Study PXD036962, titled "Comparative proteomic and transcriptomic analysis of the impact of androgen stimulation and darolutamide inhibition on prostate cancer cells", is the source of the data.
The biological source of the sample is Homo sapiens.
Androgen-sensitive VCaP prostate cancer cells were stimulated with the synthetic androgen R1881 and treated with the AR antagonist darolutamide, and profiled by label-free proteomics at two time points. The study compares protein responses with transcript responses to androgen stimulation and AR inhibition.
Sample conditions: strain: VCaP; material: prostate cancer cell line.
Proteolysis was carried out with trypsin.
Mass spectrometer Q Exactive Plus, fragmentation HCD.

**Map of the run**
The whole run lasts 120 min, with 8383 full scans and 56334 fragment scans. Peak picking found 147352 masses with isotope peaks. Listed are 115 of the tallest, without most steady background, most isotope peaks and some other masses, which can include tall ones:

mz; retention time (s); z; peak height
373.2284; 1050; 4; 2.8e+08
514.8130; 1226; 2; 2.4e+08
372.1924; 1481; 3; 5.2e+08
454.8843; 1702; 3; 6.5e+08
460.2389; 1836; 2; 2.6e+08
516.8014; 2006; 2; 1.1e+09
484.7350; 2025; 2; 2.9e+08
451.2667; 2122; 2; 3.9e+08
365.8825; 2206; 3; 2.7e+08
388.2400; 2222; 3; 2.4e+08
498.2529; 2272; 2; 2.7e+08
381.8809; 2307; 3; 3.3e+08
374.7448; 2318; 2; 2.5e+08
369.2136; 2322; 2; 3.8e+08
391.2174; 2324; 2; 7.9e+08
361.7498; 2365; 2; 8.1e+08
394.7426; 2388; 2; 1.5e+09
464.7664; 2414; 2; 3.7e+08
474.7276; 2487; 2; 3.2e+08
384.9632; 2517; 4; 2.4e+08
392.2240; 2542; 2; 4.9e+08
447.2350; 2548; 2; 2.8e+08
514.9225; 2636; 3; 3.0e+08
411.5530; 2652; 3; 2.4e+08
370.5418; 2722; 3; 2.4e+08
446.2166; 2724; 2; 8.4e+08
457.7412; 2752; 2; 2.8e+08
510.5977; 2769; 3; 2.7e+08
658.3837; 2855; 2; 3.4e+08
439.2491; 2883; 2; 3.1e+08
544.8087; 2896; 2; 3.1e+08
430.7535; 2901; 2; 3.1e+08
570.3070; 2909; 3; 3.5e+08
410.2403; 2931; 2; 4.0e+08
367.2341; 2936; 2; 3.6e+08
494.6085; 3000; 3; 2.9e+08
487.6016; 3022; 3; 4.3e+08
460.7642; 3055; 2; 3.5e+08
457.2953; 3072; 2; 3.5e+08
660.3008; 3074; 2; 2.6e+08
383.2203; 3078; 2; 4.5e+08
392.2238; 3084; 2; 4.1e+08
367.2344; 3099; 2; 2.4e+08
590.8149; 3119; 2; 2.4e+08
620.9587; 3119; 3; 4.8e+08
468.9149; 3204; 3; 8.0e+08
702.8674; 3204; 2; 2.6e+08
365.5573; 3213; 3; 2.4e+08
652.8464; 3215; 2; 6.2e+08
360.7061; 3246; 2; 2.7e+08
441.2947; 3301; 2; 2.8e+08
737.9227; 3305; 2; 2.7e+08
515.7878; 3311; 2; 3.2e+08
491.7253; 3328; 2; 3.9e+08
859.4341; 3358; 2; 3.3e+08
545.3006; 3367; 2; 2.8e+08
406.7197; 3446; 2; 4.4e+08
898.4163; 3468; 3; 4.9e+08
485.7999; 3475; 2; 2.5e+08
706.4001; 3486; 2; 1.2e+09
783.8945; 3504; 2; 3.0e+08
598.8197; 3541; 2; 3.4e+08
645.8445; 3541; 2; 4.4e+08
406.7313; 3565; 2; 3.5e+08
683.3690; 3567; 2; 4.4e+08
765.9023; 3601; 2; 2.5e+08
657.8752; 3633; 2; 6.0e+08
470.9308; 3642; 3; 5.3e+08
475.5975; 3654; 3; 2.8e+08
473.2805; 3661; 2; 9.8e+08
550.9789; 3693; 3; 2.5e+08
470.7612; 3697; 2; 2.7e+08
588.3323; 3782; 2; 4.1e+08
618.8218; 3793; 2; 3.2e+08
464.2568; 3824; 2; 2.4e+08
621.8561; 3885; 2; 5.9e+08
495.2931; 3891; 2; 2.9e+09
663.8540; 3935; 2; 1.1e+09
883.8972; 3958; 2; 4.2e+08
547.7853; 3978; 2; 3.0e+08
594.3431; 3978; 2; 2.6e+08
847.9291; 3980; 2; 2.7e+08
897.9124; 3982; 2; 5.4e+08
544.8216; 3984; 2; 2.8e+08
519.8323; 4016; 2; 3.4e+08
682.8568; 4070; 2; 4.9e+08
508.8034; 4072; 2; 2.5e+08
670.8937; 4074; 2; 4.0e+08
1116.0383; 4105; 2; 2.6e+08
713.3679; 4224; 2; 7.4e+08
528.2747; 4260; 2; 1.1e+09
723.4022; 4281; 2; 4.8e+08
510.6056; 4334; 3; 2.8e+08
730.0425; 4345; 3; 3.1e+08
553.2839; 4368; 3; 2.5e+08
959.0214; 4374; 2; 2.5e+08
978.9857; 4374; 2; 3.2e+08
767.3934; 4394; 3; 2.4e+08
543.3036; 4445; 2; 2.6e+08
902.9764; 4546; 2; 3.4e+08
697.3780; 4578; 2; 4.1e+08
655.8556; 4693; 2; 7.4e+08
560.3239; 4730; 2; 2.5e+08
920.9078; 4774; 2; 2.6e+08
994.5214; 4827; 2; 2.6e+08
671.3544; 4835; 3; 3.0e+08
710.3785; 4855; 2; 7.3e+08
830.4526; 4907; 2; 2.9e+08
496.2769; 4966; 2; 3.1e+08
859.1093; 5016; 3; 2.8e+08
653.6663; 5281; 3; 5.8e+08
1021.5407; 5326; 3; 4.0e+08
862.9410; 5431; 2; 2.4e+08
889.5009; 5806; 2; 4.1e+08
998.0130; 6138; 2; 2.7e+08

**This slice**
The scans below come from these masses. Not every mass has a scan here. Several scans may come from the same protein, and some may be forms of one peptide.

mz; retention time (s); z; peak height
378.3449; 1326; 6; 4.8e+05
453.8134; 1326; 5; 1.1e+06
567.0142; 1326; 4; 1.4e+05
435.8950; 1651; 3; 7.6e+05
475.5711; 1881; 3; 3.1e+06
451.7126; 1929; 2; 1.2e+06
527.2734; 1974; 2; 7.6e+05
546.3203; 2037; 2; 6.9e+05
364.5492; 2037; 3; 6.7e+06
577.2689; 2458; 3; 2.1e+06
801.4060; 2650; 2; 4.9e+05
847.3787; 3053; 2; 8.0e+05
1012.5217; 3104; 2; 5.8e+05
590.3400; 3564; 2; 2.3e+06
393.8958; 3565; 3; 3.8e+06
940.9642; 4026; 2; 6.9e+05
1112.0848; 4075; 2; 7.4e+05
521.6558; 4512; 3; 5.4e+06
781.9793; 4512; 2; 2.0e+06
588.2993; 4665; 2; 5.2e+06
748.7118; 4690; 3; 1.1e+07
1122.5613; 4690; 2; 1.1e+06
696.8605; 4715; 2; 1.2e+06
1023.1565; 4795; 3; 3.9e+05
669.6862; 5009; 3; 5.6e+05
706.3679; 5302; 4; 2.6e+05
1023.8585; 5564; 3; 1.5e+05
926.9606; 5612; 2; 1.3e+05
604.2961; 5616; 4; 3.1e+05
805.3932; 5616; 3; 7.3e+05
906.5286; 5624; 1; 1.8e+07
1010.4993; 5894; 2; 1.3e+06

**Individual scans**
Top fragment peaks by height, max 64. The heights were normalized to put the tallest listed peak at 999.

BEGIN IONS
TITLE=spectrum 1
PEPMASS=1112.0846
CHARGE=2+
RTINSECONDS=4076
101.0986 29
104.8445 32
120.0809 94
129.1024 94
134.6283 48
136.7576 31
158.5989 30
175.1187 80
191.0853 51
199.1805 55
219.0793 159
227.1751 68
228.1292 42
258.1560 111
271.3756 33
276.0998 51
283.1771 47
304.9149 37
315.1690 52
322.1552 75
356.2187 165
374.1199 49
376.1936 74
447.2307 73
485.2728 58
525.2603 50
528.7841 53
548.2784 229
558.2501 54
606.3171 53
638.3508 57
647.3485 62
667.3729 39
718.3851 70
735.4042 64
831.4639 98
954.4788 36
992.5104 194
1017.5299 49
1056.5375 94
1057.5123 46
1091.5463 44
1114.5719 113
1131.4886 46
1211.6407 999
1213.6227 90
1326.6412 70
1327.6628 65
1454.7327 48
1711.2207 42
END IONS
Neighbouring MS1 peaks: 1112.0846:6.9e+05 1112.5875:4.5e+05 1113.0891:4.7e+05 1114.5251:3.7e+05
Peptide: ILEVGGSLQDPPGELAVTANSR
Reliability: very high, 99%
From: Protein unc-45 homolog A (UNC45A, Q9H3U1)
Identified fragments: 175.1187 (y1), 199.1805 (a2), 227.1751 (b2), 356.2187 (b3), 376.1936 (y3), 447.2307 (y4), 548.2784 (y5), 606.3171 (y12 2+), 638.3508 (b7-H2O), 647.3485 (y6), 718.3851 (y7), 831.4639 (y8), 1017.5299 (y10), 1114.5719 (y11), 1211.6407 (y12), 1326.6412 (y13), 1454.7327 (y14)

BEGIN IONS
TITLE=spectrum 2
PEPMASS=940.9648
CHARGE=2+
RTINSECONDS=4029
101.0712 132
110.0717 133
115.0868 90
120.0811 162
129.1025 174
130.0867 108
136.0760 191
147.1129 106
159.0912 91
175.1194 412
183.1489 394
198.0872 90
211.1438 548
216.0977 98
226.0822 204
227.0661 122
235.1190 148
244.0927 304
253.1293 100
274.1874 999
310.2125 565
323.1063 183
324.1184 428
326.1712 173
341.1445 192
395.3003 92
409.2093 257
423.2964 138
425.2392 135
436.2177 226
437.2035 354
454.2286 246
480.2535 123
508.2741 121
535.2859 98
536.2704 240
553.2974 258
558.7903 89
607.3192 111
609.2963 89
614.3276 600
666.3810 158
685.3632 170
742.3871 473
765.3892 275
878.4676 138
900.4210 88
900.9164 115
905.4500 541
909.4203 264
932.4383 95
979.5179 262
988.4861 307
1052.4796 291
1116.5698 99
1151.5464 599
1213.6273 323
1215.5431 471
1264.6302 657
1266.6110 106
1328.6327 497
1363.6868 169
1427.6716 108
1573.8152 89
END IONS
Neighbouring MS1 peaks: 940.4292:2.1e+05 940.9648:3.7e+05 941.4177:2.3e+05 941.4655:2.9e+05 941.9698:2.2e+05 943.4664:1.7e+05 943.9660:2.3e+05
Peptide: QDPLVLYM(ox)YGAPQDVR
Reliability: very high, 99%
From: FYVE, RhoGEF and PH domain-containing protein 4 (FGD4, Q96M96)
Identified fragments: 101.0712 (a1), 136.0760 (imm(Y)), 175.1194 (y1), 183.1489 (internal-PL-CO), 211.1438 (internal-PL), 216.0977 (a2), 226.0822 (b2-H2O), 227.0661 (b2-NH3), 244.0927 (b2), 274.1874 (y2), 310.2125 (internal-PLV), 324.1184 (b3-NH3), 326.1712 (internal-DPL), 341.1445 (b3), 423.2964 (internal-PLVL), 425.2392 (internal-DPLV), 436.2177 (b4-H2O), 437.2035 (b4-NH3), 454.2286 (b4), 535.2859 (b5-H2O), 536.2704 (b5-NH3), 553.2974 (b5), 614.3276 (y5), 666.3810 (b6), 685.3632 (y6), 742.3871 (y7), 905.4500 (y8), 932.4383 (prec-NH3 2+), 988.4861 (y9-CH4SO), 1052.4796 (y9), 1151.5464 (y10-CH4SO), 1215.5431 (y10), 1264.6302 (y11-CH4SO), 1328.6327 (y11)

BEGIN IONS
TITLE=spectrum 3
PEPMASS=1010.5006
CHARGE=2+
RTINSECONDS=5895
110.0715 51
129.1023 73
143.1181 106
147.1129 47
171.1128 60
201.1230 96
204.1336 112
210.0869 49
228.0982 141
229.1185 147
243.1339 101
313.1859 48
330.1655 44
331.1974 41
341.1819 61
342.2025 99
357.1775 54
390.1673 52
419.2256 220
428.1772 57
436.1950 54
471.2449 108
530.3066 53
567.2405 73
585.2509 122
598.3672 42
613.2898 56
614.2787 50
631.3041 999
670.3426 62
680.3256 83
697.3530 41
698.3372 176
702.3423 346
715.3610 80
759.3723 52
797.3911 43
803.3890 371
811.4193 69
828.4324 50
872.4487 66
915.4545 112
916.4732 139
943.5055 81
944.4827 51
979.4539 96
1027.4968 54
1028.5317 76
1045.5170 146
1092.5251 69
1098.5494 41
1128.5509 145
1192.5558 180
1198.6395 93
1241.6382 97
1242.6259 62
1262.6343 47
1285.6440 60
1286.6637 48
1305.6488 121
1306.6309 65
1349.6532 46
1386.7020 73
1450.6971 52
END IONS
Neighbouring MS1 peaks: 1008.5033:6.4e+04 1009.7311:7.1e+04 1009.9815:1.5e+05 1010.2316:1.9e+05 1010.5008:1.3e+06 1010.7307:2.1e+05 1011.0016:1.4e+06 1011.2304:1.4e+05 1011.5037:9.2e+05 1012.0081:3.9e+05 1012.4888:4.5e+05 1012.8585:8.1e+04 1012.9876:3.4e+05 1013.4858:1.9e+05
Peptide: GTSLENLIM(ox)EITAPDSQGK
Reliability: very high, 99%
From: Microtubule-actin cross-linking factor 1, isoforms 1/2/3/4/5 (MACF1, Q9UPN3)
Identified fragments: 129.1023 (y1-H2O), 147.1129 (y1), 201.1230 (internal-SL), 204.1336 (y2), 228.0982 (b3-H2O), 243.1339 (internal-LE), 330.1655 (internal-SLE), 341.1819 (b4-H2O), 357.1775 (internal-LEN), 390.1673 (internal-IM(ox)E), 419.2256 (y4), 428.1772 (internal-PDSQ), 585.2509 (b6-NH3), 613.2898 (y6-H2O), 614.2787 (y6-NH3), 631.3041 (y6), 697.3530 (b7-H2O), 698.3372 (b7-NH3), 702.3423 (y7), 715.3610 (b7), 803.3890 (y8), 811.4193 (b8-NH3), 916.4732 (y9), 1027.4968 (y10-H2O), 1045.5170 (y10), 1128.5509 (y11-CH4SO), 1192.5558 (y11), 1241.6382 (y12-CH4SO)

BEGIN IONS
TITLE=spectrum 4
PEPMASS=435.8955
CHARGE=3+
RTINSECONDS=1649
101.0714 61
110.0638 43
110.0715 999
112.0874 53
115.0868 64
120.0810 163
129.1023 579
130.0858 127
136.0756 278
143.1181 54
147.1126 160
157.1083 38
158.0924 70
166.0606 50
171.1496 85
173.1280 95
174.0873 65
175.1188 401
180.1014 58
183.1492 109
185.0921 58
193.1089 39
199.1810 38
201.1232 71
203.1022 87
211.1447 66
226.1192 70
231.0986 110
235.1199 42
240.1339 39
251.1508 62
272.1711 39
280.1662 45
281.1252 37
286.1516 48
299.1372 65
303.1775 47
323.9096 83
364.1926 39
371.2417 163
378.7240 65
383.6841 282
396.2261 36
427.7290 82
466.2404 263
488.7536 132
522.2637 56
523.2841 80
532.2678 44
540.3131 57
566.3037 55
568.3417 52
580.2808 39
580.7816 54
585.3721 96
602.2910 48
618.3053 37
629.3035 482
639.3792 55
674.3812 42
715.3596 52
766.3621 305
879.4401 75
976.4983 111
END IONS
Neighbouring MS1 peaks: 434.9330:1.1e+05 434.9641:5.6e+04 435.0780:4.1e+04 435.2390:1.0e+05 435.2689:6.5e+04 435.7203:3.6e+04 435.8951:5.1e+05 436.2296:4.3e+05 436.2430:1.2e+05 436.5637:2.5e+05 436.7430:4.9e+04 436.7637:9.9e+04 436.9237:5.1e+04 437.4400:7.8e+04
Peptide: KNSPLHYYQR
Reliability: very high, 99%
From: Transmembrane protein 45B (TMEM45B, Q96B21)
Identified fragments: 101.0714 (imm(Q)), 110.0715 (imm(H)), 112.0874 (imm(R-NH3)), 136.0756 (imm(Y)), 157.1083 (y1-H2O), 158.0924 (y1-NH3), 175.1188 (y1), 183.1492 (internal-PL-CO), 185.0921 (internal-SP), 211.1447 (internal-PL), 226.1192 (b2-NH3), 251.1508 (internal-LH), 281.1252 (internal-NSP-H2O), 286.1516 (y2-NH3), 299.1372 (internal-NSP), 303.1775 (y2), 383.6841 (y5 2+), 466.2404 (y3), 488.7536 (y7 2+), 523.2841 (b5-NH3), 532.2678 (y8 2+), 540.3131 (b5), 580.2808 (y9-H2O 2+), 580.7816 (y9-NH3 2+), 629.3035 (y4), 766.3621 (y5), 879.4401 (y6), 976.4983 (y7)

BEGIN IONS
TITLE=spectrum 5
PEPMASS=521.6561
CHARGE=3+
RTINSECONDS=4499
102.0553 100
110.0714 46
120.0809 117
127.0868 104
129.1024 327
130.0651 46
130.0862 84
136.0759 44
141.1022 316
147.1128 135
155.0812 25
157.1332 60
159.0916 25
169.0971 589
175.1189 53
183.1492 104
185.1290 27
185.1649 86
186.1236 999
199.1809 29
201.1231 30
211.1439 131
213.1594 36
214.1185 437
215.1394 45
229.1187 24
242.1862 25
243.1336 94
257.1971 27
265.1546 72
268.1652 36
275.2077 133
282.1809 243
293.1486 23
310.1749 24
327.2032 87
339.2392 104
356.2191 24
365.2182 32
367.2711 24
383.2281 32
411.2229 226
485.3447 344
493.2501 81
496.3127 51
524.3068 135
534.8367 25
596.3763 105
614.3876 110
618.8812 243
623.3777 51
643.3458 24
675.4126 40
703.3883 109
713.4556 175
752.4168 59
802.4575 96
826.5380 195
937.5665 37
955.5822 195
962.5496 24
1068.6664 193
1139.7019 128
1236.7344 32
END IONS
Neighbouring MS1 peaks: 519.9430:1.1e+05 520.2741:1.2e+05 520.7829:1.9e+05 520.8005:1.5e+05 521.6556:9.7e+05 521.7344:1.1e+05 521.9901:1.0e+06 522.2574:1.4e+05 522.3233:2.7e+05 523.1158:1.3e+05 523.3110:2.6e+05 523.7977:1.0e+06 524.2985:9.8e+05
Peptide: NVIPALELVEPIKK
Reliability: very high, 99%
From: Prosaposin (PSAP, P07602)
Identified fragments: 102.0553 (imm(E)), 129.1024 (y1-H2O), 130.0862 (y1-NH3), 141.1022 (internal-PA-CO), 147.1128 (y1), 157.1332 (internal-AL-CO), 169.0971 (internal-PA), 183.1492 (internal-IP-CO), 185.1290 (internal-AL), 185.1649 (internal-VI-CO), 186.1236 (a2), 201.1231 (internal-VE-CO), 211.1439 (internal-IP), 213.1594 (internal-VI), 214.1185 (b2), 215.1394 (internal-LE-CO), 229.1187 (internal-VE), 242.1862 (internal-IK), 243.1336 (internal-LE), 257.1971 (y2-H2O), 275.2077 (y2), 282.1809 (internal-IPA), 310.1749 (b3-NH3), 327.2032 (b3), 339.2392 (internal-PIK), 356.2191 (internal-LEL), 411.2229 (internal-PALE), 485.3447 (y4), 524.3068 (internal-PALEL), 534.8367 (y9 2+), 596.3763 (y5-H2O), 614.3876 (y5), 618.8812 (y11 2+), 623.3777 (internal-PALELV), 713.4556 (y6), 826.5380 (y7), 937.5665 (y8-H2O), 955.5822 (y8), 1068.6664 (y9), 1139.7019 (y10)

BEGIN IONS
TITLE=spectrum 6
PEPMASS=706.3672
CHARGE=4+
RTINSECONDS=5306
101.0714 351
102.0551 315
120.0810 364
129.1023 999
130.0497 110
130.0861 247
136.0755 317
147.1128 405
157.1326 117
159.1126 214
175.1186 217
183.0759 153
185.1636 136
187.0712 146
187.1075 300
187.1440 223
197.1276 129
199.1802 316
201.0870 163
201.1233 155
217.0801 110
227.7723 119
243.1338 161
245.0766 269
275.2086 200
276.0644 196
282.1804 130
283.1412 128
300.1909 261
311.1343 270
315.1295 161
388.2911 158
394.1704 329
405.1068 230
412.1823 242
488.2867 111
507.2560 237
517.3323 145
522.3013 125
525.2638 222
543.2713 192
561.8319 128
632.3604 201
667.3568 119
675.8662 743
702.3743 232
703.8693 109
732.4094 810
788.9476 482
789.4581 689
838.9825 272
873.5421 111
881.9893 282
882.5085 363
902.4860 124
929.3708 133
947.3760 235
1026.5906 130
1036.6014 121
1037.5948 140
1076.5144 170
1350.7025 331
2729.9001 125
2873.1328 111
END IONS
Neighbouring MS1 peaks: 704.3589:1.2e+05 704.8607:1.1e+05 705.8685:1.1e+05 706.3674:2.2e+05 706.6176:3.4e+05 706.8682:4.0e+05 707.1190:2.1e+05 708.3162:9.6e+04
Peptide: EAQTLC(cam)DELSVLIGEQYLKDELKK
Reliability: very high, 99%
From: Microtubule-actin cross-linking factor 1, isoforms 1/2/3/4/5 (MACF1, Q9UPN3)
Identified fragments: 101.0714 (imm(Q)), 102.0551 (a1), 129.1023 (y1-H2O), 130.0861 (y1-NH3), 136.0755 (imm(Y)), 147.1128 (y1), 159.1126 (internal-SV-CO), 183.0759 (b2-H2O), 187.0712 (internal-GE), 187.1075 (internal-SV), 201.0870 (b2), 201.1233 (internal-LS), 217.0801 (internal-DE-CO), 243.1338 (internal-EL), 245.0766 (internal-DE), 275.2086 (y2), 276.0644 (internal-C(cam)D), 282.1804 (internal-LSV-H2O), 300.1909 (internal-LSV), 311.1343 (b3-H2O), 315.1295 (internal-GEQ), 388.2911 (y3), 405.1068 (internal-C(cam)DE), 412.1823 (b4-H2O), 517.3323 (y4), 525.2638 (b5-H2O), 543.2713 (b5), 632.3604 (y5), 667.3568 (y11-NH3 2+), 675.8662 (y11 2+), 732.4094 (y12 2+), 788.9476 (y13 2+), 873.5421 (y7), 881.9893 (y15 2+), 929.3708 (b8-H2O), 947.3760 (b8), 1036.6014 (y8)

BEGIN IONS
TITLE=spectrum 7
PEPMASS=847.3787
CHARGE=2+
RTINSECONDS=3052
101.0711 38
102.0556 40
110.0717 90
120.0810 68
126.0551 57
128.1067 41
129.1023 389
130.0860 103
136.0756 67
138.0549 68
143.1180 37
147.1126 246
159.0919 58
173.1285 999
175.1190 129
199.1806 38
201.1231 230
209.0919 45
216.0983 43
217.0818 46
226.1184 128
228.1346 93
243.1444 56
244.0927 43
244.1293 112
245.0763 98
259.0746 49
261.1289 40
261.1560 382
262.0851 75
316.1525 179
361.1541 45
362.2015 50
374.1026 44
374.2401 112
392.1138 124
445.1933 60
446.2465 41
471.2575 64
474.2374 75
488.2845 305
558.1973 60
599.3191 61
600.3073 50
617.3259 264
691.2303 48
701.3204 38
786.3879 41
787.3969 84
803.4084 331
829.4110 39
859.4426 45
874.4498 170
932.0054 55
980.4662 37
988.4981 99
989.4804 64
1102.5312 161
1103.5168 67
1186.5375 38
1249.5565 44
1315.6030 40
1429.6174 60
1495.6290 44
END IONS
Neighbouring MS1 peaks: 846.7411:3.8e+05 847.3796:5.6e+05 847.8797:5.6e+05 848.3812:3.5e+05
Peptide: SIDEM(ox)NNAWENLNK
Reliability: very high, 99%
From: Microtubule-actin cross-linking factor 1, isoforms 1/2/3/4/5 (MACF1, Q9UPN3)
Identified fragments: 102.0556 (imm(E)), 129.1023 (y1-H2O), 130.0860 (y1-NH3), 147.1126 (y1), 159.0919 (imm(W)), 173.1285 (a2), 201.1231 (b2), 216.0983 (internal-EN-CO), 217.0818 (internal-DE-CO), 228.1346 (internal-NL), 243.1444 (y2-H2O), 244.0927 (internal-EN), 244.1293 (y2-NH3), 245.0763 (internal-DE), 261.1560 (y2), 262.0851 (internal-M(ox)N), 316.1525 (b3), 374.1026 (internal-DEM(ox)-H2O), 374.2401 (y3), 392.1138 (internal-DEM(ox)), 445.1933 (b4), 471.2575 (y4-NH3), 488.2845 (y4), 599.3191 (y5-H2O), 600.3073 (y5-NH3), 617.3259 (y5), 786.3879 (y6-NH3), 803.4084 (y6), 874.4498 (y7), 988.4981 (y8), 1102.5312 (y9), 1249.5565 (y10)

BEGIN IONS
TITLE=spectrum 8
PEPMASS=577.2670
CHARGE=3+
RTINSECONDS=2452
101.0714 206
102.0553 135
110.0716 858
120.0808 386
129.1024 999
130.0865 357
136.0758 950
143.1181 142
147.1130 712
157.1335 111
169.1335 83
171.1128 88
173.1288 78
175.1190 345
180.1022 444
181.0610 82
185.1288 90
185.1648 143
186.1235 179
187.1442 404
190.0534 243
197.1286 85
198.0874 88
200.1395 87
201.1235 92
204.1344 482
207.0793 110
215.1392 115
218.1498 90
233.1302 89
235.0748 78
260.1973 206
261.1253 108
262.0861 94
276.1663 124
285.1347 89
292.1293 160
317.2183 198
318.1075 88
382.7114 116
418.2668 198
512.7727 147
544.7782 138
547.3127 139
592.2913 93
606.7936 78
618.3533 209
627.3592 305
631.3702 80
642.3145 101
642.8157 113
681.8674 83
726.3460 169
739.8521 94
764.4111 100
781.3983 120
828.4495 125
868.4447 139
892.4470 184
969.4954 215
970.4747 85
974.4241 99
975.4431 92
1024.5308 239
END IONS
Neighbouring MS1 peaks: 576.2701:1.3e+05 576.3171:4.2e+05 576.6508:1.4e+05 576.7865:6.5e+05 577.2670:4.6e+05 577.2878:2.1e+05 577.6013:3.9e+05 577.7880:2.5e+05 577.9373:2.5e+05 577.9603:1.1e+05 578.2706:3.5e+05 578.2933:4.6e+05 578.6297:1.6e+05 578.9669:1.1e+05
Peptide: M(ox)SQNFHTSYAETLGK
Reliability: very high, 99%
From: Microtubule-actin cross-linking factor 1, isoforms 1/2/3/4/5 (MACF1, Q9UPN3)
Identified fragments: 101.0714 (imm(Q)), 102.0553 (imm(E)), 110.0716 (imm(H)), 120.0808 (imm(F)), 129.1024 (y1-H2O), 130.0865 (y1-NH3), 136.0758 (imm(Y)), 143.1181 (internal-LG-CO), 147.1130 (y1), 171.1128 (internal-LG), 186.1235 (y2-H2O), 187.1442 (internal-TL-CO), 197.1286 (internal-TL-H2O), 201.1235 (y4-NH3 2+), 204.1344 (y2), 207.0793 (a2), 215.1392 (internal-TL), 235.0748 (b2), 285.1347 (internal-FH), 317.2183 (y3), 418.2668 (y4), 544.7782 (y10-H2O 2+), 547.3127 (y5), 618.3533 (y6), 739.8521 (y13-NH3 2+), 868.4447 (y8), 969.4954 (y9)

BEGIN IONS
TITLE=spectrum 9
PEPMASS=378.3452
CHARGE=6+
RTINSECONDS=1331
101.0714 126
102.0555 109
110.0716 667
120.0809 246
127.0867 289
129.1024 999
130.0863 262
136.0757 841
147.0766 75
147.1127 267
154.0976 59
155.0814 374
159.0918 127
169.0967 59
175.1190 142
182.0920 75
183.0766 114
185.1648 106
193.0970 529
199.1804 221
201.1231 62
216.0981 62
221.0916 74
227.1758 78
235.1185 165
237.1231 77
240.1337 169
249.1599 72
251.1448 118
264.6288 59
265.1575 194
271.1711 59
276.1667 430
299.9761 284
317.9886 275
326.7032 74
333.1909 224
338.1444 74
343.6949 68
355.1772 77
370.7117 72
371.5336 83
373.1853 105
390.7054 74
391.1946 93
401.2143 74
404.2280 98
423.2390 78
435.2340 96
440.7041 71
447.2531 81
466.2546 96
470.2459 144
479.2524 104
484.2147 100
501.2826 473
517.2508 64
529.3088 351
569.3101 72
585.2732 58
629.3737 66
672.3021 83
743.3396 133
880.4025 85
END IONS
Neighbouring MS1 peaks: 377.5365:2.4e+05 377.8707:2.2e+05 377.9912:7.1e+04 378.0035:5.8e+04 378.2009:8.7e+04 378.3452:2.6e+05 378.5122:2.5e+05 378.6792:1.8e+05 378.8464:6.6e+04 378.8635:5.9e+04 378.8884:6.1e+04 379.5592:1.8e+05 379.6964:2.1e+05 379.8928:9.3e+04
Peptide: GYLGPPHQGPPM(ox)HHASGHDTR
Reliability: high, 90%
From: Cleavage stimulation factor subunit 2 tau variant (CSTF2T, Q9H0L4)
Identified fragments: 101.0714 (imm(Q)), 110.0716 (imm(H)), 136.0757 (imm(Y)), 175.1190 (y1), 193.0970 (a2), 216.0981 (internal-ASG), 221.0916 (b2), 264.6288 (y4 2+), 276.1667 (y2), 373.1853 (b4-H2O), 391.1946 (b4), 440.7041 (y8 2+), 470.2459 (b5-H2O), 517.2508 (internal-PPHQG), 585.2732 (y5), 672.3021 (y6), 743.3396 (y7), 880.4025 (y8)

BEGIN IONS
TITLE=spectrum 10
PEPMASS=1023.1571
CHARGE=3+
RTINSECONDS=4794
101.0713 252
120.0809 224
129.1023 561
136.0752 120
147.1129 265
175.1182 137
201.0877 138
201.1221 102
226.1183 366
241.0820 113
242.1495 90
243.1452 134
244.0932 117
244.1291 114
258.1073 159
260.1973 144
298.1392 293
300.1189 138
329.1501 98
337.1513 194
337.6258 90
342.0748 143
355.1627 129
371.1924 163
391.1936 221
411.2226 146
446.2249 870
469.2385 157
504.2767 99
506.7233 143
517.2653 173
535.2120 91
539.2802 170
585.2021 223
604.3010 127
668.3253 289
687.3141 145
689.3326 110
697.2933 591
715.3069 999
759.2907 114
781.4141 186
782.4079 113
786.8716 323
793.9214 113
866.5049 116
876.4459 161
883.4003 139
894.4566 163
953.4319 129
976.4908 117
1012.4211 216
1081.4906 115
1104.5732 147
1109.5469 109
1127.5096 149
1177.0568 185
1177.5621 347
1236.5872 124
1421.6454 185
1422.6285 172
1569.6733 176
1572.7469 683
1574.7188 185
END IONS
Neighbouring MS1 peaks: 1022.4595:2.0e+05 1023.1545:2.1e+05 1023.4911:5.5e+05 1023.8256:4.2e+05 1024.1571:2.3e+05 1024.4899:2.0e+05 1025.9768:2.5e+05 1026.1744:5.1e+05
Peptide: C(cam)SEN(-nh3)KLPAELQELPGLSHQYWSAPSDK
Reliability: very low, 30%
From: DNA repair nuclease/redox regulator APEX1 (APEX1, P27695), if the peptide is right
Identified fragments: 101.0713 (imm(Q)), 129.1023 (y1-H2O), 136.0752 (imm(Y)), 147.1129 (y1), 201.0877 (internal-AE), 201.1221 (internal-LS), 226.1183 (internal-N(-nh3)K), 242.1495 (internal-LQ), 244.1291 (y2-H2O), 258.1073 (internal-QE), 298.1392 (internal-PAE), 300.1189 (internal-PSD), 337.1513 (internal-EN(-nh3)K-H2O), 355.1627 (internal-EN(-nh3)K), 371.1924 (internal-ELQ), 411.2226 (internal-LPAE), 446.2249 (y4), 506.7233 (b9 2+), 517.2653 (y5), 539.2802 (internal-PAELQ), 585.2021 (b5-NH3), 604.3010 (y6), 668.3253 (internal-PAELQE), 687.3141 (a6), 697.2933 (b6-H2O), 715.3069 (b6), 786.8716 (y14 2+), 883.4003 (b8), 953.4319 (y8), 1012.4211 (b9), 1081.4906 (y9), 1177.0568 (y21 2+), 1177.5621 (y21 2+ iso1), 1572.7469 (y14)

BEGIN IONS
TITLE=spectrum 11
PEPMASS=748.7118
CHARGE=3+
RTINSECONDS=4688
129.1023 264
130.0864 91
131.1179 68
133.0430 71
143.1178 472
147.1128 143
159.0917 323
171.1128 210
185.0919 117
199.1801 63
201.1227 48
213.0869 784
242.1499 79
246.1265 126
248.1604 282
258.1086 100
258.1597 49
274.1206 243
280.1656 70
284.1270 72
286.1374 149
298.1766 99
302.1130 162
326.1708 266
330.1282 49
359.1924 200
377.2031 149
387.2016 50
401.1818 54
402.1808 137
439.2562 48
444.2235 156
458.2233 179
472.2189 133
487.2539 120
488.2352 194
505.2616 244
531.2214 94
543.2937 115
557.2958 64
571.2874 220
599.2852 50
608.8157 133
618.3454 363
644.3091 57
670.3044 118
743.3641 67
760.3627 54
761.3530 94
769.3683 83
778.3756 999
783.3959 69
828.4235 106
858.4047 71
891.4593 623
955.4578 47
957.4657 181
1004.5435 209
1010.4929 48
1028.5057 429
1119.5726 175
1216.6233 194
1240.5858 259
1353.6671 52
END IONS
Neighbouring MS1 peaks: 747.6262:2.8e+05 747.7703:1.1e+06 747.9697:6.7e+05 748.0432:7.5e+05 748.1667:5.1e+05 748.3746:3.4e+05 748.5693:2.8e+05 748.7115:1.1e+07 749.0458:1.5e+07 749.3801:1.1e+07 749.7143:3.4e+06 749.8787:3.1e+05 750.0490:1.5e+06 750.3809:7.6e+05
Peptide: GLDWVKEEAPDILC(cam)LQETK
Reliability: very high, 99%
From: DNA repair nuclease/redox regulator APEX1 (APEX1, P27695)
Identified fragments: 129.1023 (y1-H2O), 130.0864 (y1-NH3), 133.0430 (imm(C(cam))), 143.1178 (a2), 147.1128 (y1), 159.0917 (imm(W)), 171.1128 (b2), 185.0919 (internal-PD-CO), 213.0869 (internal-PD), 242.1499 (internal-LQ), 246.1265 (internal-LC(cam)-CO), 248.1604 (y2), 258.1086 (internal-QE), 274.1206 (internal-LC(cam)), 286.1374 (b3), 302.1130 (internal-DW), 326.1708 (internal-PDI), 330.1282 (internal-EEA), 359.1924 (y3-H2O), 377.2031 (y3), 401.1818 (internal-DWV), 402.1808 (internal-C(cam)LQ), 439.2562 (internal-PDIL), 444.2235 (a4), 458.2233 (internal-KEEA), 472.2189 (b4), 487.2539 (y4-H2O), 488.2352 (y4-NH3), 505.2616 (y4), 531.2214 (internal-C(cam)LQE), 543.2937 (a5), 571.2874 (b5), 599.2852 (internal-PDILC(cam)), 608.8157 (y10 2+), 618.3454 (y5), 760.3627 (y6-H2O), 761.3530 (y6-NH3), 778.3756 (y6), 828.4235 (b7), 891.4593 (y7), 957.4657 (b8), 1004.5435 (y8), 1010.4929 (b9-H2O), 1028.5057 (b9), 1119.5726 (y9), 1216.6233 (y10), 1240.5858 (b11), 1353.6671 (b12)

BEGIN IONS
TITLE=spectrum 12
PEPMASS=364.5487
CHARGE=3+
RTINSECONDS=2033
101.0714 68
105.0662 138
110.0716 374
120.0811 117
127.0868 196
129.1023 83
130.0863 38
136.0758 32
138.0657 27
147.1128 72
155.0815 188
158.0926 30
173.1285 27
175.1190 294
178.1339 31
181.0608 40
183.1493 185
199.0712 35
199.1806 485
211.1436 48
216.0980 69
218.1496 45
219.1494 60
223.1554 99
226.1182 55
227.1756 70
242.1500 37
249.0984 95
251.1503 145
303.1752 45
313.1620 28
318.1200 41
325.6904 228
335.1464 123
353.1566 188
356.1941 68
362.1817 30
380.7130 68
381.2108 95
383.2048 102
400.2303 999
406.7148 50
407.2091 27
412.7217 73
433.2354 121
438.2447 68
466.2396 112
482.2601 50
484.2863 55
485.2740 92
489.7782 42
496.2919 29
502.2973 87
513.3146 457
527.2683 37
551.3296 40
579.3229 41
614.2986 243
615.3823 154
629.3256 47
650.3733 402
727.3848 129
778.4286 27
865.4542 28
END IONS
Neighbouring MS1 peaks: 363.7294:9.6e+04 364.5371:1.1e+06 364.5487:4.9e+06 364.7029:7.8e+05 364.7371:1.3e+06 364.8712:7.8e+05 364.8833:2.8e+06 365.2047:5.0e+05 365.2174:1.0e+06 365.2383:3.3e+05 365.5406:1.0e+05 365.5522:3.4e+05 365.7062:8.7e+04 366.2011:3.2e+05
Peptide: LLSQHLPQR
Reliability: very high, 99%
From: FYVE, RhoGEF and PH domain-containing protein 4 (FGD4, Q96M96)
Identified fragments: 101.0714 (imm(Q)), 110.0716 (imm(H)), 158.0926 (y1-NH3), 175.1190 (y1), 183.1493 (internal-LP-CO), 199.1806 (a2), 211.1436 (internal-LP), 216.0980 (internal-SQ), 223.1554 (internal-HL-CO), 226.1182 (internal-PQ), 227.1756 (b2), 251.1503 (internal-HL), 303.1752 (y2), 325.6904 (y5 2+), 335.1464 (internal-SQH-H2O), 353.1566 (internal-SQH), 381.2108 (y6-NH3 2+), 383.2048 (y3-NH3), 400.2303 (y3), 433.2354 (y7 2+), 466.2396 (internal-LSQH), 489.7782 (y8 2+), 496.2919 (y4-NH3), 513.3146 (y4), 551.3296 (a5), 579.3229 (b5), 650.3733 (y5), 778.4286 (y6)

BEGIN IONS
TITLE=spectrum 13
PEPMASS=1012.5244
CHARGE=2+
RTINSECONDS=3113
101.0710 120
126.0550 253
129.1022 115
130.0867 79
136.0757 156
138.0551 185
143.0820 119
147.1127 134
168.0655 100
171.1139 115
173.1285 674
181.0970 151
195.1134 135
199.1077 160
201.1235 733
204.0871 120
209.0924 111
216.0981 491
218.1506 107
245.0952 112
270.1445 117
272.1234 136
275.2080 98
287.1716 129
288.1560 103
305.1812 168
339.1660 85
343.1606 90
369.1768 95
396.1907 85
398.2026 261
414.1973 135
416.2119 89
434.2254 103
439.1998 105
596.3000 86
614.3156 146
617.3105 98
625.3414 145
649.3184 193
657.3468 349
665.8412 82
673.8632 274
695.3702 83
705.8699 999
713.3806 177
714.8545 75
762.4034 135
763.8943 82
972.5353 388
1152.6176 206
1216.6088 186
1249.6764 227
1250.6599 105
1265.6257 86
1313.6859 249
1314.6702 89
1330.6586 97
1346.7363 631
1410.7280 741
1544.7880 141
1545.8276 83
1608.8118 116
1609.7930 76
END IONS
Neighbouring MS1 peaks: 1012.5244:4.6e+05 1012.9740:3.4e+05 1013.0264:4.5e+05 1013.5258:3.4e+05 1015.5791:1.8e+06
Peptide: SLSQPTPPPM(ox)PILSQSEAK
Reliability: very high, 98%
From: Microtubule-actin cross-linking factor 1, isoforms 1/2/3/4/5 (MACF1, Q9UPN3)
Identified fragments: 101.0710 (imm(Q)), 129.1022 (y1-H2O), 130.0867 (y1-NH3), 147.1127 (y1), 171.1139 (internal-PT-CO), 173.1285 (a2), 181.0970 (internal-PT-H2O), 195.1134 (internal-PP), 199.1077 (internal-PT), 201.1235 (b2), 216.0981 (internal-SQ), 218.1506 (y2), 245.0952 (internal-PM(ox)), 270.1445 (b3-H2O), 288.1560 (b3), 398.2026 (b4-H2O), 414.1973 (internal-SQPT), 416.2119 (b4), 434.2254 (y4), 439.1998 (internal-PPPM(ox)), 596.3000 (b6-H2O), 614.3156 (b6), 625.3414 (y12-CH4SO 2+), 649.3184 (y6), 657.3468 (y12 2+), 705.8699 (y13 2+), 762.4034 (y7), 972.5353 (y9), 1216.6088 (y11), 1249.6764 (y12-CH4SO), 1313.6859 (y12), 1346.7363 (y13-CH4SO), 1410.7280 (y13), 1608.8118 (y15)

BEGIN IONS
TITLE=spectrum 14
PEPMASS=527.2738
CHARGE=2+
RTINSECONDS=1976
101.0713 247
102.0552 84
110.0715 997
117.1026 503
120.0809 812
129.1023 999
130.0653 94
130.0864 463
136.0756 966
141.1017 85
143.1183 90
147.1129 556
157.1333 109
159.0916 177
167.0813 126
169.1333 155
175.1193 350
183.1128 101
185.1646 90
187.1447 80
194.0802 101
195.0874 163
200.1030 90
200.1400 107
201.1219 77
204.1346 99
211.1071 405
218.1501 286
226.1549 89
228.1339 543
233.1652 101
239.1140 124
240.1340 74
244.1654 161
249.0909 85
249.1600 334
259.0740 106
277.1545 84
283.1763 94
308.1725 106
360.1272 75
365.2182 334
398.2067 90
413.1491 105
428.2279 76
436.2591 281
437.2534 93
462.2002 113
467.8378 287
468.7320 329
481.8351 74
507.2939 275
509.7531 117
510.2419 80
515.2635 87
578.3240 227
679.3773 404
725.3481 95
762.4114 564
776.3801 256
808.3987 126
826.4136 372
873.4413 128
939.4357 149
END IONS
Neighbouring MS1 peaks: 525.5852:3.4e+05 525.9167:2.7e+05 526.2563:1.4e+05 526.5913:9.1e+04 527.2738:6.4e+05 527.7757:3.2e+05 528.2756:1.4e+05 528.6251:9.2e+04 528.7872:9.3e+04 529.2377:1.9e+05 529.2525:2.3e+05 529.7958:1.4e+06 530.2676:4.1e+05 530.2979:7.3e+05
Peptide: VQM(ox)TAAAFAK
Reliability: very high, 99%
From: Inositol hexakisphosphate and diphosphoinositol-pentakisphosphate kinase 2 (PPIP5K2, O43314) (or a close relative)
Identified fragments: 101.0713 (imm(Q)), 120.0809 (imm(F)), 129.1023 (y1-H2O), 130.0864 (y1-NH3), 147.1129 (y1), 200.1400 (a2), 201.1219 (y2-NH3), 211.1071 (b2-NH3), 218.1501 (y2), 228.1339 (b2), 365.2182 (y3), 436.2591 (y4), 468.7320 (y9-H2O 2+), 507.2939 (y5), 578.3240 (y6), 679.3773 (y7), 762.4114 (y8-CH4SO), 808.3987 (y8-H2O), 826.4136 (y8)

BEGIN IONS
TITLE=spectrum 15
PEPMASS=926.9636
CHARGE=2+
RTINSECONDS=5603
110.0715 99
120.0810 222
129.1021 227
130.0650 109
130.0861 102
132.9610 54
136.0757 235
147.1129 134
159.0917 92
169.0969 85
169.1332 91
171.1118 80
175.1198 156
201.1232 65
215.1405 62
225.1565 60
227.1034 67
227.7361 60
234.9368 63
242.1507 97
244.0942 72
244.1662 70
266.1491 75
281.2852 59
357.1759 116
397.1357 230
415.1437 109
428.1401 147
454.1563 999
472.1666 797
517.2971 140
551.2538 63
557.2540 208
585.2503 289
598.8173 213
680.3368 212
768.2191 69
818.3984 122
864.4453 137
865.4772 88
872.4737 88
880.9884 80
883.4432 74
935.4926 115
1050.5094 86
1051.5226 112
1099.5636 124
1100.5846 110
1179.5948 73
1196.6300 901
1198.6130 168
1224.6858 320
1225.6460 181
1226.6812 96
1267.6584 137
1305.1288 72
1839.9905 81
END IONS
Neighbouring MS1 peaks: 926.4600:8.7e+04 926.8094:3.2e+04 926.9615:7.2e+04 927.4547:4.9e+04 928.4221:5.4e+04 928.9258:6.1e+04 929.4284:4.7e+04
Peptide: unknown

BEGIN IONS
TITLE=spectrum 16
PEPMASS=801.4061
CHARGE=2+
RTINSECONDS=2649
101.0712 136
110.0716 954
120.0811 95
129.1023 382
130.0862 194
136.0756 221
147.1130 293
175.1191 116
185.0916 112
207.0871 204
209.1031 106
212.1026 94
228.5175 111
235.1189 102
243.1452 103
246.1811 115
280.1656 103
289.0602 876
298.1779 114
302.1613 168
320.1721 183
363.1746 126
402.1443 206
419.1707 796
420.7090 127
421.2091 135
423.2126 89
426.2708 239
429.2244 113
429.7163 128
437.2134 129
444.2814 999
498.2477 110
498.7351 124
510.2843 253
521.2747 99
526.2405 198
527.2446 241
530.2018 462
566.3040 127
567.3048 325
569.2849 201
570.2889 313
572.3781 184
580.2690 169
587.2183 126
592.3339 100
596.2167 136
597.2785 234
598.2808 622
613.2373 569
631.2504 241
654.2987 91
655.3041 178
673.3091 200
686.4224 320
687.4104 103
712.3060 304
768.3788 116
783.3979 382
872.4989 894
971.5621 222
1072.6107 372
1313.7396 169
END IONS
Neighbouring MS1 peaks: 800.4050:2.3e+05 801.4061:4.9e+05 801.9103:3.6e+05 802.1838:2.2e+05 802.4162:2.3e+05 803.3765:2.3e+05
Peptide: HC(triox)LQTVWNKPTVK
Reliability: high, 90%
From: Prosaposin (PSAP, P07602)
Identified fragments: 101.0712 (imm(Q)), 110.0716 (imm(H)), 129.1023 (y1-H2O), 130.0862 (y1-NH3), 147.1130 (y1), 243.1452 (internal-NK), 246.1811 (y2), 280.1656 (internal-PTV-H2O), 289.0602 (b2), 298.1779 (internal-PTV), 402.1443 (b3), 426.2708 (y4-H2O), 429.2244 (internal-WNK), 444.2814 (y4), 530.2018 (b4), 572.3781 (y5), 613.2373 (b5-H2O), 631.2504 (b5), 686.4224 (y6), 712.3060 (b6-H2O), 872.4989 (y7), 971.5621 (y8), 1072.6107 (y9)

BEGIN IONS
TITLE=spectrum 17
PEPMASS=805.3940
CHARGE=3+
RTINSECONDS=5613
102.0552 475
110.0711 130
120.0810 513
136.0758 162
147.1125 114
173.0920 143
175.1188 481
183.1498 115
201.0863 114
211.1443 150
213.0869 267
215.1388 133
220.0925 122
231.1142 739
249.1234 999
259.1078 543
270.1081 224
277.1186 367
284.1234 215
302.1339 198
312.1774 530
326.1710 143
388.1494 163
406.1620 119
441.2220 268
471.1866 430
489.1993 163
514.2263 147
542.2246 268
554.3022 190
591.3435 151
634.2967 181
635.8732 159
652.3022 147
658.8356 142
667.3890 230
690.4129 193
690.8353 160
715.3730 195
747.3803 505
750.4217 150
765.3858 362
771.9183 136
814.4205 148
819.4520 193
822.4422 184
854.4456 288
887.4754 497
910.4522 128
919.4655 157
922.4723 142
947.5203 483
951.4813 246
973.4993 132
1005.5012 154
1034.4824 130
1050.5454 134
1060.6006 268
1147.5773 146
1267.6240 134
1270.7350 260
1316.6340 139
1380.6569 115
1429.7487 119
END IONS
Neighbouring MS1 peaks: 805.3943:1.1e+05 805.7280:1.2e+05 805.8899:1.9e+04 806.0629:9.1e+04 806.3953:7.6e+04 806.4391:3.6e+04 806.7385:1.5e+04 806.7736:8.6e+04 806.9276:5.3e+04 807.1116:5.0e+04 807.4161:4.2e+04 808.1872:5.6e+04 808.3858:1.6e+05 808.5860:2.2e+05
Peptide: EFETAETLLNSEVHM(ox)LLEHR
Reliability: very high, 99%
From: DNA-directed RNA polymerase II subunit RPB4 (POLR2D, O15514)
Identified fragments: 102.0552 (a1), 110.0711 (imm(H)), 120.0810 (imm(F)), 173.0920 (internal-TA), 175.1188 (y1), 201.0863 (internal-AE), 215.1388 (internal-TL), 249.1234 (a2), 259.1078 (b2-H2O), 277.1186 (b2), 284.1234 (internal-ETA-H2O), 302.1339 (internal-ETA), 312.1774 (y2), 388.1494 (b3-H2O), 406.1620 (b3), 441.2220 (y3), 489.1993 (b4-H2O), 554.3022 (y4), 658.8356 (y11-CH4SO 2+), 667.3890 (y5), 690.8353 (y11 2+), 747.3803 (y12 2+), 750.4217 (y6-CH4SO), 814.4205 (y6), 822.4422 (y14-CH4SO 2+), 854.4456 (y14 2+), 910.4522 (y15-NH3 2+), 951.4813 (y7), 1050.5454 (y8), 1380.6569 (y11), 1429.7487 (y12-CH4SO)

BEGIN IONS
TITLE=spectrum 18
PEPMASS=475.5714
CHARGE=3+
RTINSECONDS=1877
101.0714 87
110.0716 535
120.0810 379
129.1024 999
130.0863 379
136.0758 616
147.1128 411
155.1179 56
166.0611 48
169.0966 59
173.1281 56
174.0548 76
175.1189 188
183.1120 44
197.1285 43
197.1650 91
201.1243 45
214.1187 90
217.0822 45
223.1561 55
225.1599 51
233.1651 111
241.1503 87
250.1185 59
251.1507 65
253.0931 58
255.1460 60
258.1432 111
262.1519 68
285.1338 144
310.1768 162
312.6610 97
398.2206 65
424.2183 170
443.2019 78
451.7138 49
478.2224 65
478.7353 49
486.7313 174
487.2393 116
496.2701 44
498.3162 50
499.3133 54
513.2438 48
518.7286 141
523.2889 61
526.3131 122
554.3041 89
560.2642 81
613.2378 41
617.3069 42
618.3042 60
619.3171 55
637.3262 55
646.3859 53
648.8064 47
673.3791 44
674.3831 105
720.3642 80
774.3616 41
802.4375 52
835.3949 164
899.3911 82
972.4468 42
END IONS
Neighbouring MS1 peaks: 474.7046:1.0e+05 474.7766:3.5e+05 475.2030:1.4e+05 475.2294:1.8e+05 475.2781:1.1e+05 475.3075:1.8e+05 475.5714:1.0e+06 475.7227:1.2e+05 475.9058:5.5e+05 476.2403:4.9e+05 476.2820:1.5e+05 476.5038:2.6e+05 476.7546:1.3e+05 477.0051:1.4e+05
Peptide: KLFHDM(ox)NVNYK
Reliability: very high, 99%
From: Glutaredoxin-2, mitochondrial (GLRX2, Q9NS18)
Identified fragments: 110.0716 (imm(H)), 120.0810 (imm(F)), 129.1024 (y1-H2O), 130.0863 (y1-NH3), 136.0758 (imm(Y)), 147.1128 (y1), 214.1187 (internal-NV), 225.1599 (b2-NH3), 253.0931 (internal-HD), 255.1460 (b4-NH3 2+), 285.1338 (internal-FH), 310.1768 (y2), 312.6610 (b5-NH3 2+), 398.2206 (internal-LFH), 424.2183 (y3), 443.2019 (b7-NH3 2+), 451.7138 (b7 2+), 486.7313 (y8-CH4SO 2+), 498.3162 (a4), 513.2438 (internal-LFHD), 518.7286 (y8 2+), 523.2889 (y4), 526.3131 (b4), 637.3262 (y5), 648.8064 (y10 2+), 720.3642 (y6-CH4SO), 835.3949 (y7-CH4SO), 899.3911 (y7), 972.4468 (y8-CH4SO)

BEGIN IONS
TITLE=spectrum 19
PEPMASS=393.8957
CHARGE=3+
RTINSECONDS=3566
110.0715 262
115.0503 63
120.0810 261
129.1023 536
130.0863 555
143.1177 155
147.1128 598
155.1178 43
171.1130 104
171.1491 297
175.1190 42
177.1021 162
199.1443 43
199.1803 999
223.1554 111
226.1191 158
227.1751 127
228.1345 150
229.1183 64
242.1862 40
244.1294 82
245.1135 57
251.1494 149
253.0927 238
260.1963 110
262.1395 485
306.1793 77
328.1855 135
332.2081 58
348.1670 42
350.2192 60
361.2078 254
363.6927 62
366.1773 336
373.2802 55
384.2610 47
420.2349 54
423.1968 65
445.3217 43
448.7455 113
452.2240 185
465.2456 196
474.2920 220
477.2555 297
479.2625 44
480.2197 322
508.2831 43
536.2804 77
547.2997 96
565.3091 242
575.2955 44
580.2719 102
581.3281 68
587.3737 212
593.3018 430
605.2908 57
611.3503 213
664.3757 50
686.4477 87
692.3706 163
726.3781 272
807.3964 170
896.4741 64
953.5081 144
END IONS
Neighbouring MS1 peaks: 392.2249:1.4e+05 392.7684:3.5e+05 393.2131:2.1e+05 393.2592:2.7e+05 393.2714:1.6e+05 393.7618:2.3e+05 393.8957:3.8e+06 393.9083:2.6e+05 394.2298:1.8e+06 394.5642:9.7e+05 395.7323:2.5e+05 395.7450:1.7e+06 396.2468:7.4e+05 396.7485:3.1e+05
Peptide: LLGGLDHIVDK
Reliability: very high, 99%
From: Wings apart-like protein homolog (WAPL, Q7Z5K2)
Identified fragments: 110.0715 (imm(H)), 115.0503 (internal-GG), 129.1023 (y1-H2O), 130.0863 (y1-NH3), 143.1177 (internal-LG-CO), 147.1128 (y1), 171.1130 (internal-LG), 199.1803 (a2), 223.1554 (internal-HI-CO), 227.1751 (b2), 228.1345 (internal-LGG), 229.1183 (internal-LD), 244.1294 (y2-H2O), 245.1135 (y2-NH3), 251.1494 (internal-HI), 253.0927 (internal-DH), 262.1395 (y2), 306.1793 (y5 2+), 328.1855 (internal-IVD), 350.2192 (internal-HIV), 361.2078 (y3), 363.6927 (y6 2+), 366.1773 (internal-LDH), 420.2349 (y7 2+), 423.1968 (internal-GLDH), 448.7455 (y8 2+), 465.2456 (internal-DHIV), 474.2920 (y4), 477.2555 (y9 2+), 479.2625 (internal-LDHI), 508.2831 (b10-H2O 2+), 611.3503 (y5), 726.3781 (y6), 953.5081 (y9)

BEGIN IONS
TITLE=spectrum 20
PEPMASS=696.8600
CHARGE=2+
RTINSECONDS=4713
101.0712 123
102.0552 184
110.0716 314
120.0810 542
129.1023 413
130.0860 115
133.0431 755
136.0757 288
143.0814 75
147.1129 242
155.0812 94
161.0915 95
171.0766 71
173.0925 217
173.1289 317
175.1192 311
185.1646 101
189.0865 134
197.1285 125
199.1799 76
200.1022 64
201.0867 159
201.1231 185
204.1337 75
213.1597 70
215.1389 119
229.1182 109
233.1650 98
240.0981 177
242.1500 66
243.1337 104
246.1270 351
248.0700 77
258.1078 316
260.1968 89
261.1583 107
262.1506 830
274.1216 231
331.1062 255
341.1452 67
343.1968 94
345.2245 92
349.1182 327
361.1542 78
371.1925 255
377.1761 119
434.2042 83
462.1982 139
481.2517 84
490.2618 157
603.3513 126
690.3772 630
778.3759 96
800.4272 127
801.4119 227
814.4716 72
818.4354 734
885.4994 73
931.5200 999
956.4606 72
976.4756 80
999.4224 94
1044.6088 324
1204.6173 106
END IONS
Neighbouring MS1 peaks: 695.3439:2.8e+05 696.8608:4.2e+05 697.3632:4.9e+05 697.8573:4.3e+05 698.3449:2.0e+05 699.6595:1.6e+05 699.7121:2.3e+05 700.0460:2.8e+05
Peptide: TSC(cam)IIQSILDSR
Reliability: very high, 99%
From: Fucose-1-phosphate guanylyltransferase (FPGT, O14772)
Identified fragments: 101.0712 (imm(Q)), 133.0431 (imm(C(cam))), 161.0915 (a2), 171.0766 (b2-H2O), 173.1289 (internal-SI-CO), 175.1192 (y1), 189.0865 (b2), 201.1231 (internal-SI), 229.1182 (internal-LD), 242.1500 (internal-IQ), 246.1270 (internal-C(cam)I-CO), 248.0700 (internal-SC(cam)), 262.1506 (y2), 274.1216 (internal-C(cam)I), 331.1062 (b3-H2O), 349.1182 (b3), 361.1542 (internal-SC(cam)I), 377.1761 (y3), 434.2042 (a4), 462.1982 (b4), 490.2618 (y4), 603.3513 (y5), 690.3772 (y6), 800.4272 (y7-H2O), 801.4119 (y7-NH3), 818.4354 (y7), 931.5200 (y8), 1044.6088 (y9), 1204.6173 (y10)

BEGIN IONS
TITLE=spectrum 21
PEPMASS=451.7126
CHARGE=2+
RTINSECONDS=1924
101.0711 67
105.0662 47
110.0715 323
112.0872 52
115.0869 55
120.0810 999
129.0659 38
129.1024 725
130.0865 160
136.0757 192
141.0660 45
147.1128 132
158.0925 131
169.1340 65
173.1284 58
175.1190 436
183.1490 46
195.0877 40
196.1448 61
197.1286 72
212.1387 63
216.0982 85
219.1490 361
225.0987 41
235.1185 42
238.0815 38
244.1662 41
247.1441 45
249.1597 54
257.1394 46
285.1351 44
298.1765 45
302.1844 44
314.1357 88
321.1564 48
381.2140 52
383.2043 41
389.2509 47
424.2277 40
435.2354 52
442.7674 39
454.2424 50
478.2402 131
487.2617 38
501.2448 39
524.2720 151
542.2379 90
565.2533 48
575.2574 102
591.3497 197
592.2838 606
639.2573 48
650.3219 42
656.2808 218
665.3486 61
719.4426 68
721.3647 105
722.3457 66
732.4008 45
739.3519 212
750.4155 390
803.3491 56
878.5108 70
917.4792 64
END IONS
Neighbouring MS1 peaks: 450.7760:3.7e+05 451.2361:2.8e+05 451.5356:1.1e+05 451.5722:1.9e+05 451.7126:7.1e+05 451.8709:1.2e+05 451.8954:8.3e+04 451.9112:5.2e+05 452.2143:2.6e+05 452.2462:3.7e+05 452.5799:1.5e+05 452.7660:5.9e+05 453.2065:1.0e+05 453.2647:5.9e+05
Peptide: VFNGYM(ox)R
Reliability: very high, 98%
From: Suppressor of tumorigenicity 14 protein (ST14, Q9Y5Y6)
Identified fragments: 112.0872 (imm(R-NH3)), 120.0810 (imm(F)), 136.0757 (imm(Y)), 158.0925 (y1-NH3), 175.1190 (y1), 219.1490 (a2), 247.1441 (b2), 478.2402 (y4-CH4SO), 542.2379 (y4), 592.2838 (y5-CH4SO), 639.2573 (y5-NH3), 656.2808 (y5), 739.3519 (y6-CH4SO), 803.3491 (y6)

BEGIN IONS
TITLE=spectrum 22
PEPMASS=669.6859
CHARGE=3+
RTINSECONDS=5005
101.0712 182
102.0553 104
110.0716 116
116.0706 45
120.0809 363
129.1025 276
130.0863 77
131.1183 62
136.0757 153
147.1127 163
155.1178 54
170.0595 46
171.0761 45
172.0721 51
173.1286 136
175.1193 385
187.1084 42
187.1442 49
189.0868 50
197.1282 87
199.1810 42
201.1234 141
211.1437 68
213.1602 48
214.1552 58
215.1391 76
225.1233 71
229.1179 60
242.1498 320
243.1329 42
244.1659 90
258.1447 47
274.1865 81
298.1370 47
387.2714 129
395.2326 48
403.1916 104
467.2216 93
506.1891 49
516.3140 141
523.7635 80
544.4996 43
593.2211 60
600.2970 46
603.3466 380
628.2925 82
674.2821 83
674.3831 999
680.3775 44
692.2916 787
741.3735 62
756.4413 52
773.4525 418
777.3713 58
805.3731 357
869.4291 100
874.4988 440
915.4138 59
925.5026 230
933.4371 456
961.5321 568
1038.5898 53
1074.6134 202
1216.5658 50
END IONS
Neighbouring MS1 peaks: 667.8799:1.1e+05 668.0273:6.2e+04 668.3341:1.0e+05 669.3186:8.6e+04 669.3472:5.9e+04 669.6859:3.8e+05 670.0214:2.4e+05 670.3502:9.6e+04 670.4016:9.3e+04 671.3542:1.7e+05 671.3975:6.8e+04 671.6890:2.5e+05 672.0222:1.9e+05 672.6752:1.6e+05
Peptide: KM(ox)DDSVLQLSTVASELVR
Reliability: very high, 99%
From: Sorting nexin-33 (SNX33, Q8WV41)
Identified fragments: 101.0712 (imm(Q)), 102.0553 (imm(E)), 171.0761 (internal-ST-H2O), 173.1286 (internal-LS-CO), 175.1193 (y1), 187.1084 (internal-SV), 189.0868 (internal-ST), 201.1234 (internal-LS), 213.1602 (internal-VL), 214.1552 (internal-LQ-CO), 215.1391 (internal-EL-CO), 225.1233 (internal-EL-H2O), 242.1498 (internal-LQ), 243.1329 (internal-EL), 258.1447 (internal-VAS), 274.1865 (y2), 387.2714 (y3), 403.1916 (b7 2+), 467.2216 (b8 2+), 506.1891 (b4), 516.3140 (y4), 523.7635 (b9 2+), 593.2211 (b5), 603.3466 (y5), 628.2925 (b6-CH4SO), 674.2821 (b6-H2O), 674.3831 (y6), 692.2916 (b6), 741.3735 (b7-CH4SO), 773.4525 (y7), 805.3731 (b7), 874.4988 (y8), 933.4371 (b8), 961.5321 (y9), 1074.6134 (y10)

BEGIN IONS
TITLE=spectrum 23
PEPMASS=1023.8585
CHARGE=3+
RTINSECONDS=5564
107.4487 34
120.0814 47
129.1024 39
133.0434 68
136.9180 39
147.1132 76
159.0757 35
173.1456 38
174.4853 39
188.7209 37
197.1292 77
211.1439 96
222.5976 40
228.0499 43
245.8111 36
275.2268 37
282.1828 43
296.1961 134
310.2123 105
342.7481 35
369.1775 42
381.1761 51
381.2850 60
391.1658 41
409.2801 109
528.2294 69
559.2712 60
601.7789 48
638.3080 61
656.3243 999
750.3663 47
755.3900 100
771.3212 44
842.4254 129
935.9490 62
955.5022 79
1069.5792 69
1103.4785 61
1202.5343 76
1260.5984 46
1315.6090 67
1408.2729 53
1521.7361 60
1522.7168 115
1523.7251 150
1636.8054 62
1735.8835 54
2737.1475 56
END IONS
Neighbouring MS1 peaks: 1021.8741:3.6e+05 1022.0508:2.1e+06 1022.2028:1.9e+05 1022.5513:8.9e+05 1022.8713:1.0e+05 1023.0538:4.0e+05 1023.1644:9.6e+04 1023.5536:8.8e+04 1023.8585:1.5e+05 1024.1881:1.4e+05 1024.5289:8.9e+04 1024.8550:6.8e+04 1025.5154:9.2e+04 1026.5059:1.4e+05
Peptide: SLNQHSGSYEVIVAEGESLLLSVPPGEEK picked at isotope +1
Reliability: high, 90%
From: Microtubule-actin cross-linking factor 1, isoforms 1/2/3/4/5 (MACF1, Q9UPN3)
Identified fragments: 129.1024 (y1-H2O), 147.1132 (y1), 197.1292 (internal-VP), 381.1761 (internal-PPGE), 559.2712 (y5), 601.7789 (b11 2+), 638.3080 (y6-H2O), 656.3243 (y6), 755.3900 (y7), 842.4254 (y8), 955.5022 (y9), 1103.4785 (b10), 1202.5343 (b11), 1315.6090 (b12), 1735.8835 (y17-H2O)

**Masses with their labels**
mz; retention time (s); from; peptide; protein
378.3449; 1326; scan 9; GYLGPPHQGPPM(ox)HHASGHDTR; CSTF2T
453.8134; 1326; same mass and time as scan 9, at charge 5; GYLGPPHQGPPM(ox)HHASGHDTR; CSTF2T
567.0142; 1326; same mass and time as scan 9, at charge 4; GYLGPPHQGPPM(ox)HHASGHDTR; CSTF2T
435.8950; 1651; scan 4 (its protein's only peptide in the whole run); KNSPLHYYQR; TMEM45B (rests on one peptide)
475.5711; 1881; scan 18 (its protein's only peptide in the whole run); KLFHDM(ox)NVNYK; GLRX2 (rests on one peptide)
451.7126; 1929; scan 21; VFNGYM(ox)R; ST14
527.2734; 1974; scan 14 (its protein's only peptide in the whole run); VQM(ox)TAAAFAK; PPIP5K2 (or a close relative) (rests on one peptide)
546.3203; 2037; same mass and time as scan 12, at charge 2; LLSQHLPQR; FGD4
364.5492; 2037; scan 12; LLSQHLPQR; FGD4
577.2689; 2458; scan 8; M(ox)SQNFHTSYAETLGK; MACF1
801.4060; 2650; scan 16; HC(triox)LQTVWNKPTVK; PSAP
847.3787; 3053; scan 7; SIDEM(ox)NNAWENLNK; MACF1
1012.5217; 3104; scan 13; SLSQPTPPPM(ox)PILSQSEAK; MACF1
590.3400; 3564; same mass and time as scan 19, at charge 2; LLGGLDHIVDK; WAPL
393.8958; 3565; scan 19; LLGGLDHIVDK; WAPL
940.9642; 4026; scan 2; QDPLVLYM(ox)YGAPQDVR; FGD4
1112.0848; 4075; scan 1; ILEVGGSLQDPPGELAVTANSR; UNC45A
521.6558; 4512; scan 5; NVIPALELVEPIKK; PSAP
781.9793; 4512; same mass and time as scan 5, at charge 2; NVIPALELVEPIKK; PSAP
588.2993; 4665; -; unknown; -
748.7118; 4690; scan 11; GLDWVKEEAPDILC(cam)LQETK; APEX1
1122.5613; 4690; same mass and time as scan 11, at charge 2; GLDWVKEEAPDILC(cam)LQETK; APEX1
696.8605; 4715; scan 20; TSC(cam)IIQSILDSR; FPGT
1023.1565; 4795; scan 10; C(cam)SEN(-nh3)KLPAELQELPGLSHQYWSAPSDK (only a guess); APEX1, if the peptide is right
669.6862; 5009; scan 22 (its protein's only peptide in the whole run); KM(ox)DDSVLQLSTVASELVR; SNX33 (rests on one peptide)
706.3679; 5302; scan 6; EAQTLC(cam)DELSVLIGEQYLKDELKK; MACF1
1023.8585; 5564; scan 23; SLNQHSGSYEVIVAEGESLLLSVPPGEEK picked at isotope +1; MACF1
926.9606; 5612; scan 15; unknown; -
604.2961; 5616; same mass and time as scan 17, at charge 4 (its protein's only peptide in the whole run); EFETAETLLNSEVHM(ox)LLEHR; POLR2D (rests on one peptide)
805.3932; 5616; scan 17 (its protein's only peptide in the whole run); EFETAETLLNSEVHM(ox)LLEHR; POLR2D (rests on one peptide)
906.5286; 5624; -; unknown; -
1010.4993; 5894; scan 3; GTSLENLIM(ox)EITAPDSQGK; MACF1

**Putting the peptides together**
- Scans 2 and 12: 2 peptides of FYVE, RhoGEF and PH domain-containing protein 4 (FGD4, Q96M96). These scans cover residues 66-74 and 669-684 of its 766 residues.
- Scans 3, 6, 7, 8, 13 and 23: 6 peptides of Microtubule-actin cross-linking factor 1, isoforms 1/2/3/4/5 (MACF1, Q9UPN3). These scans cover residues 646-660, 4390-4408, 4747-4770, 4847-4875, 6086-6099 and 6967-6985 of its 7388 residues.
- Scans 5 and 16: 2 peptides of Prosaposin (PSAP, P07602). These scans cover residues 47-59 and 291-304 of its 524 residues.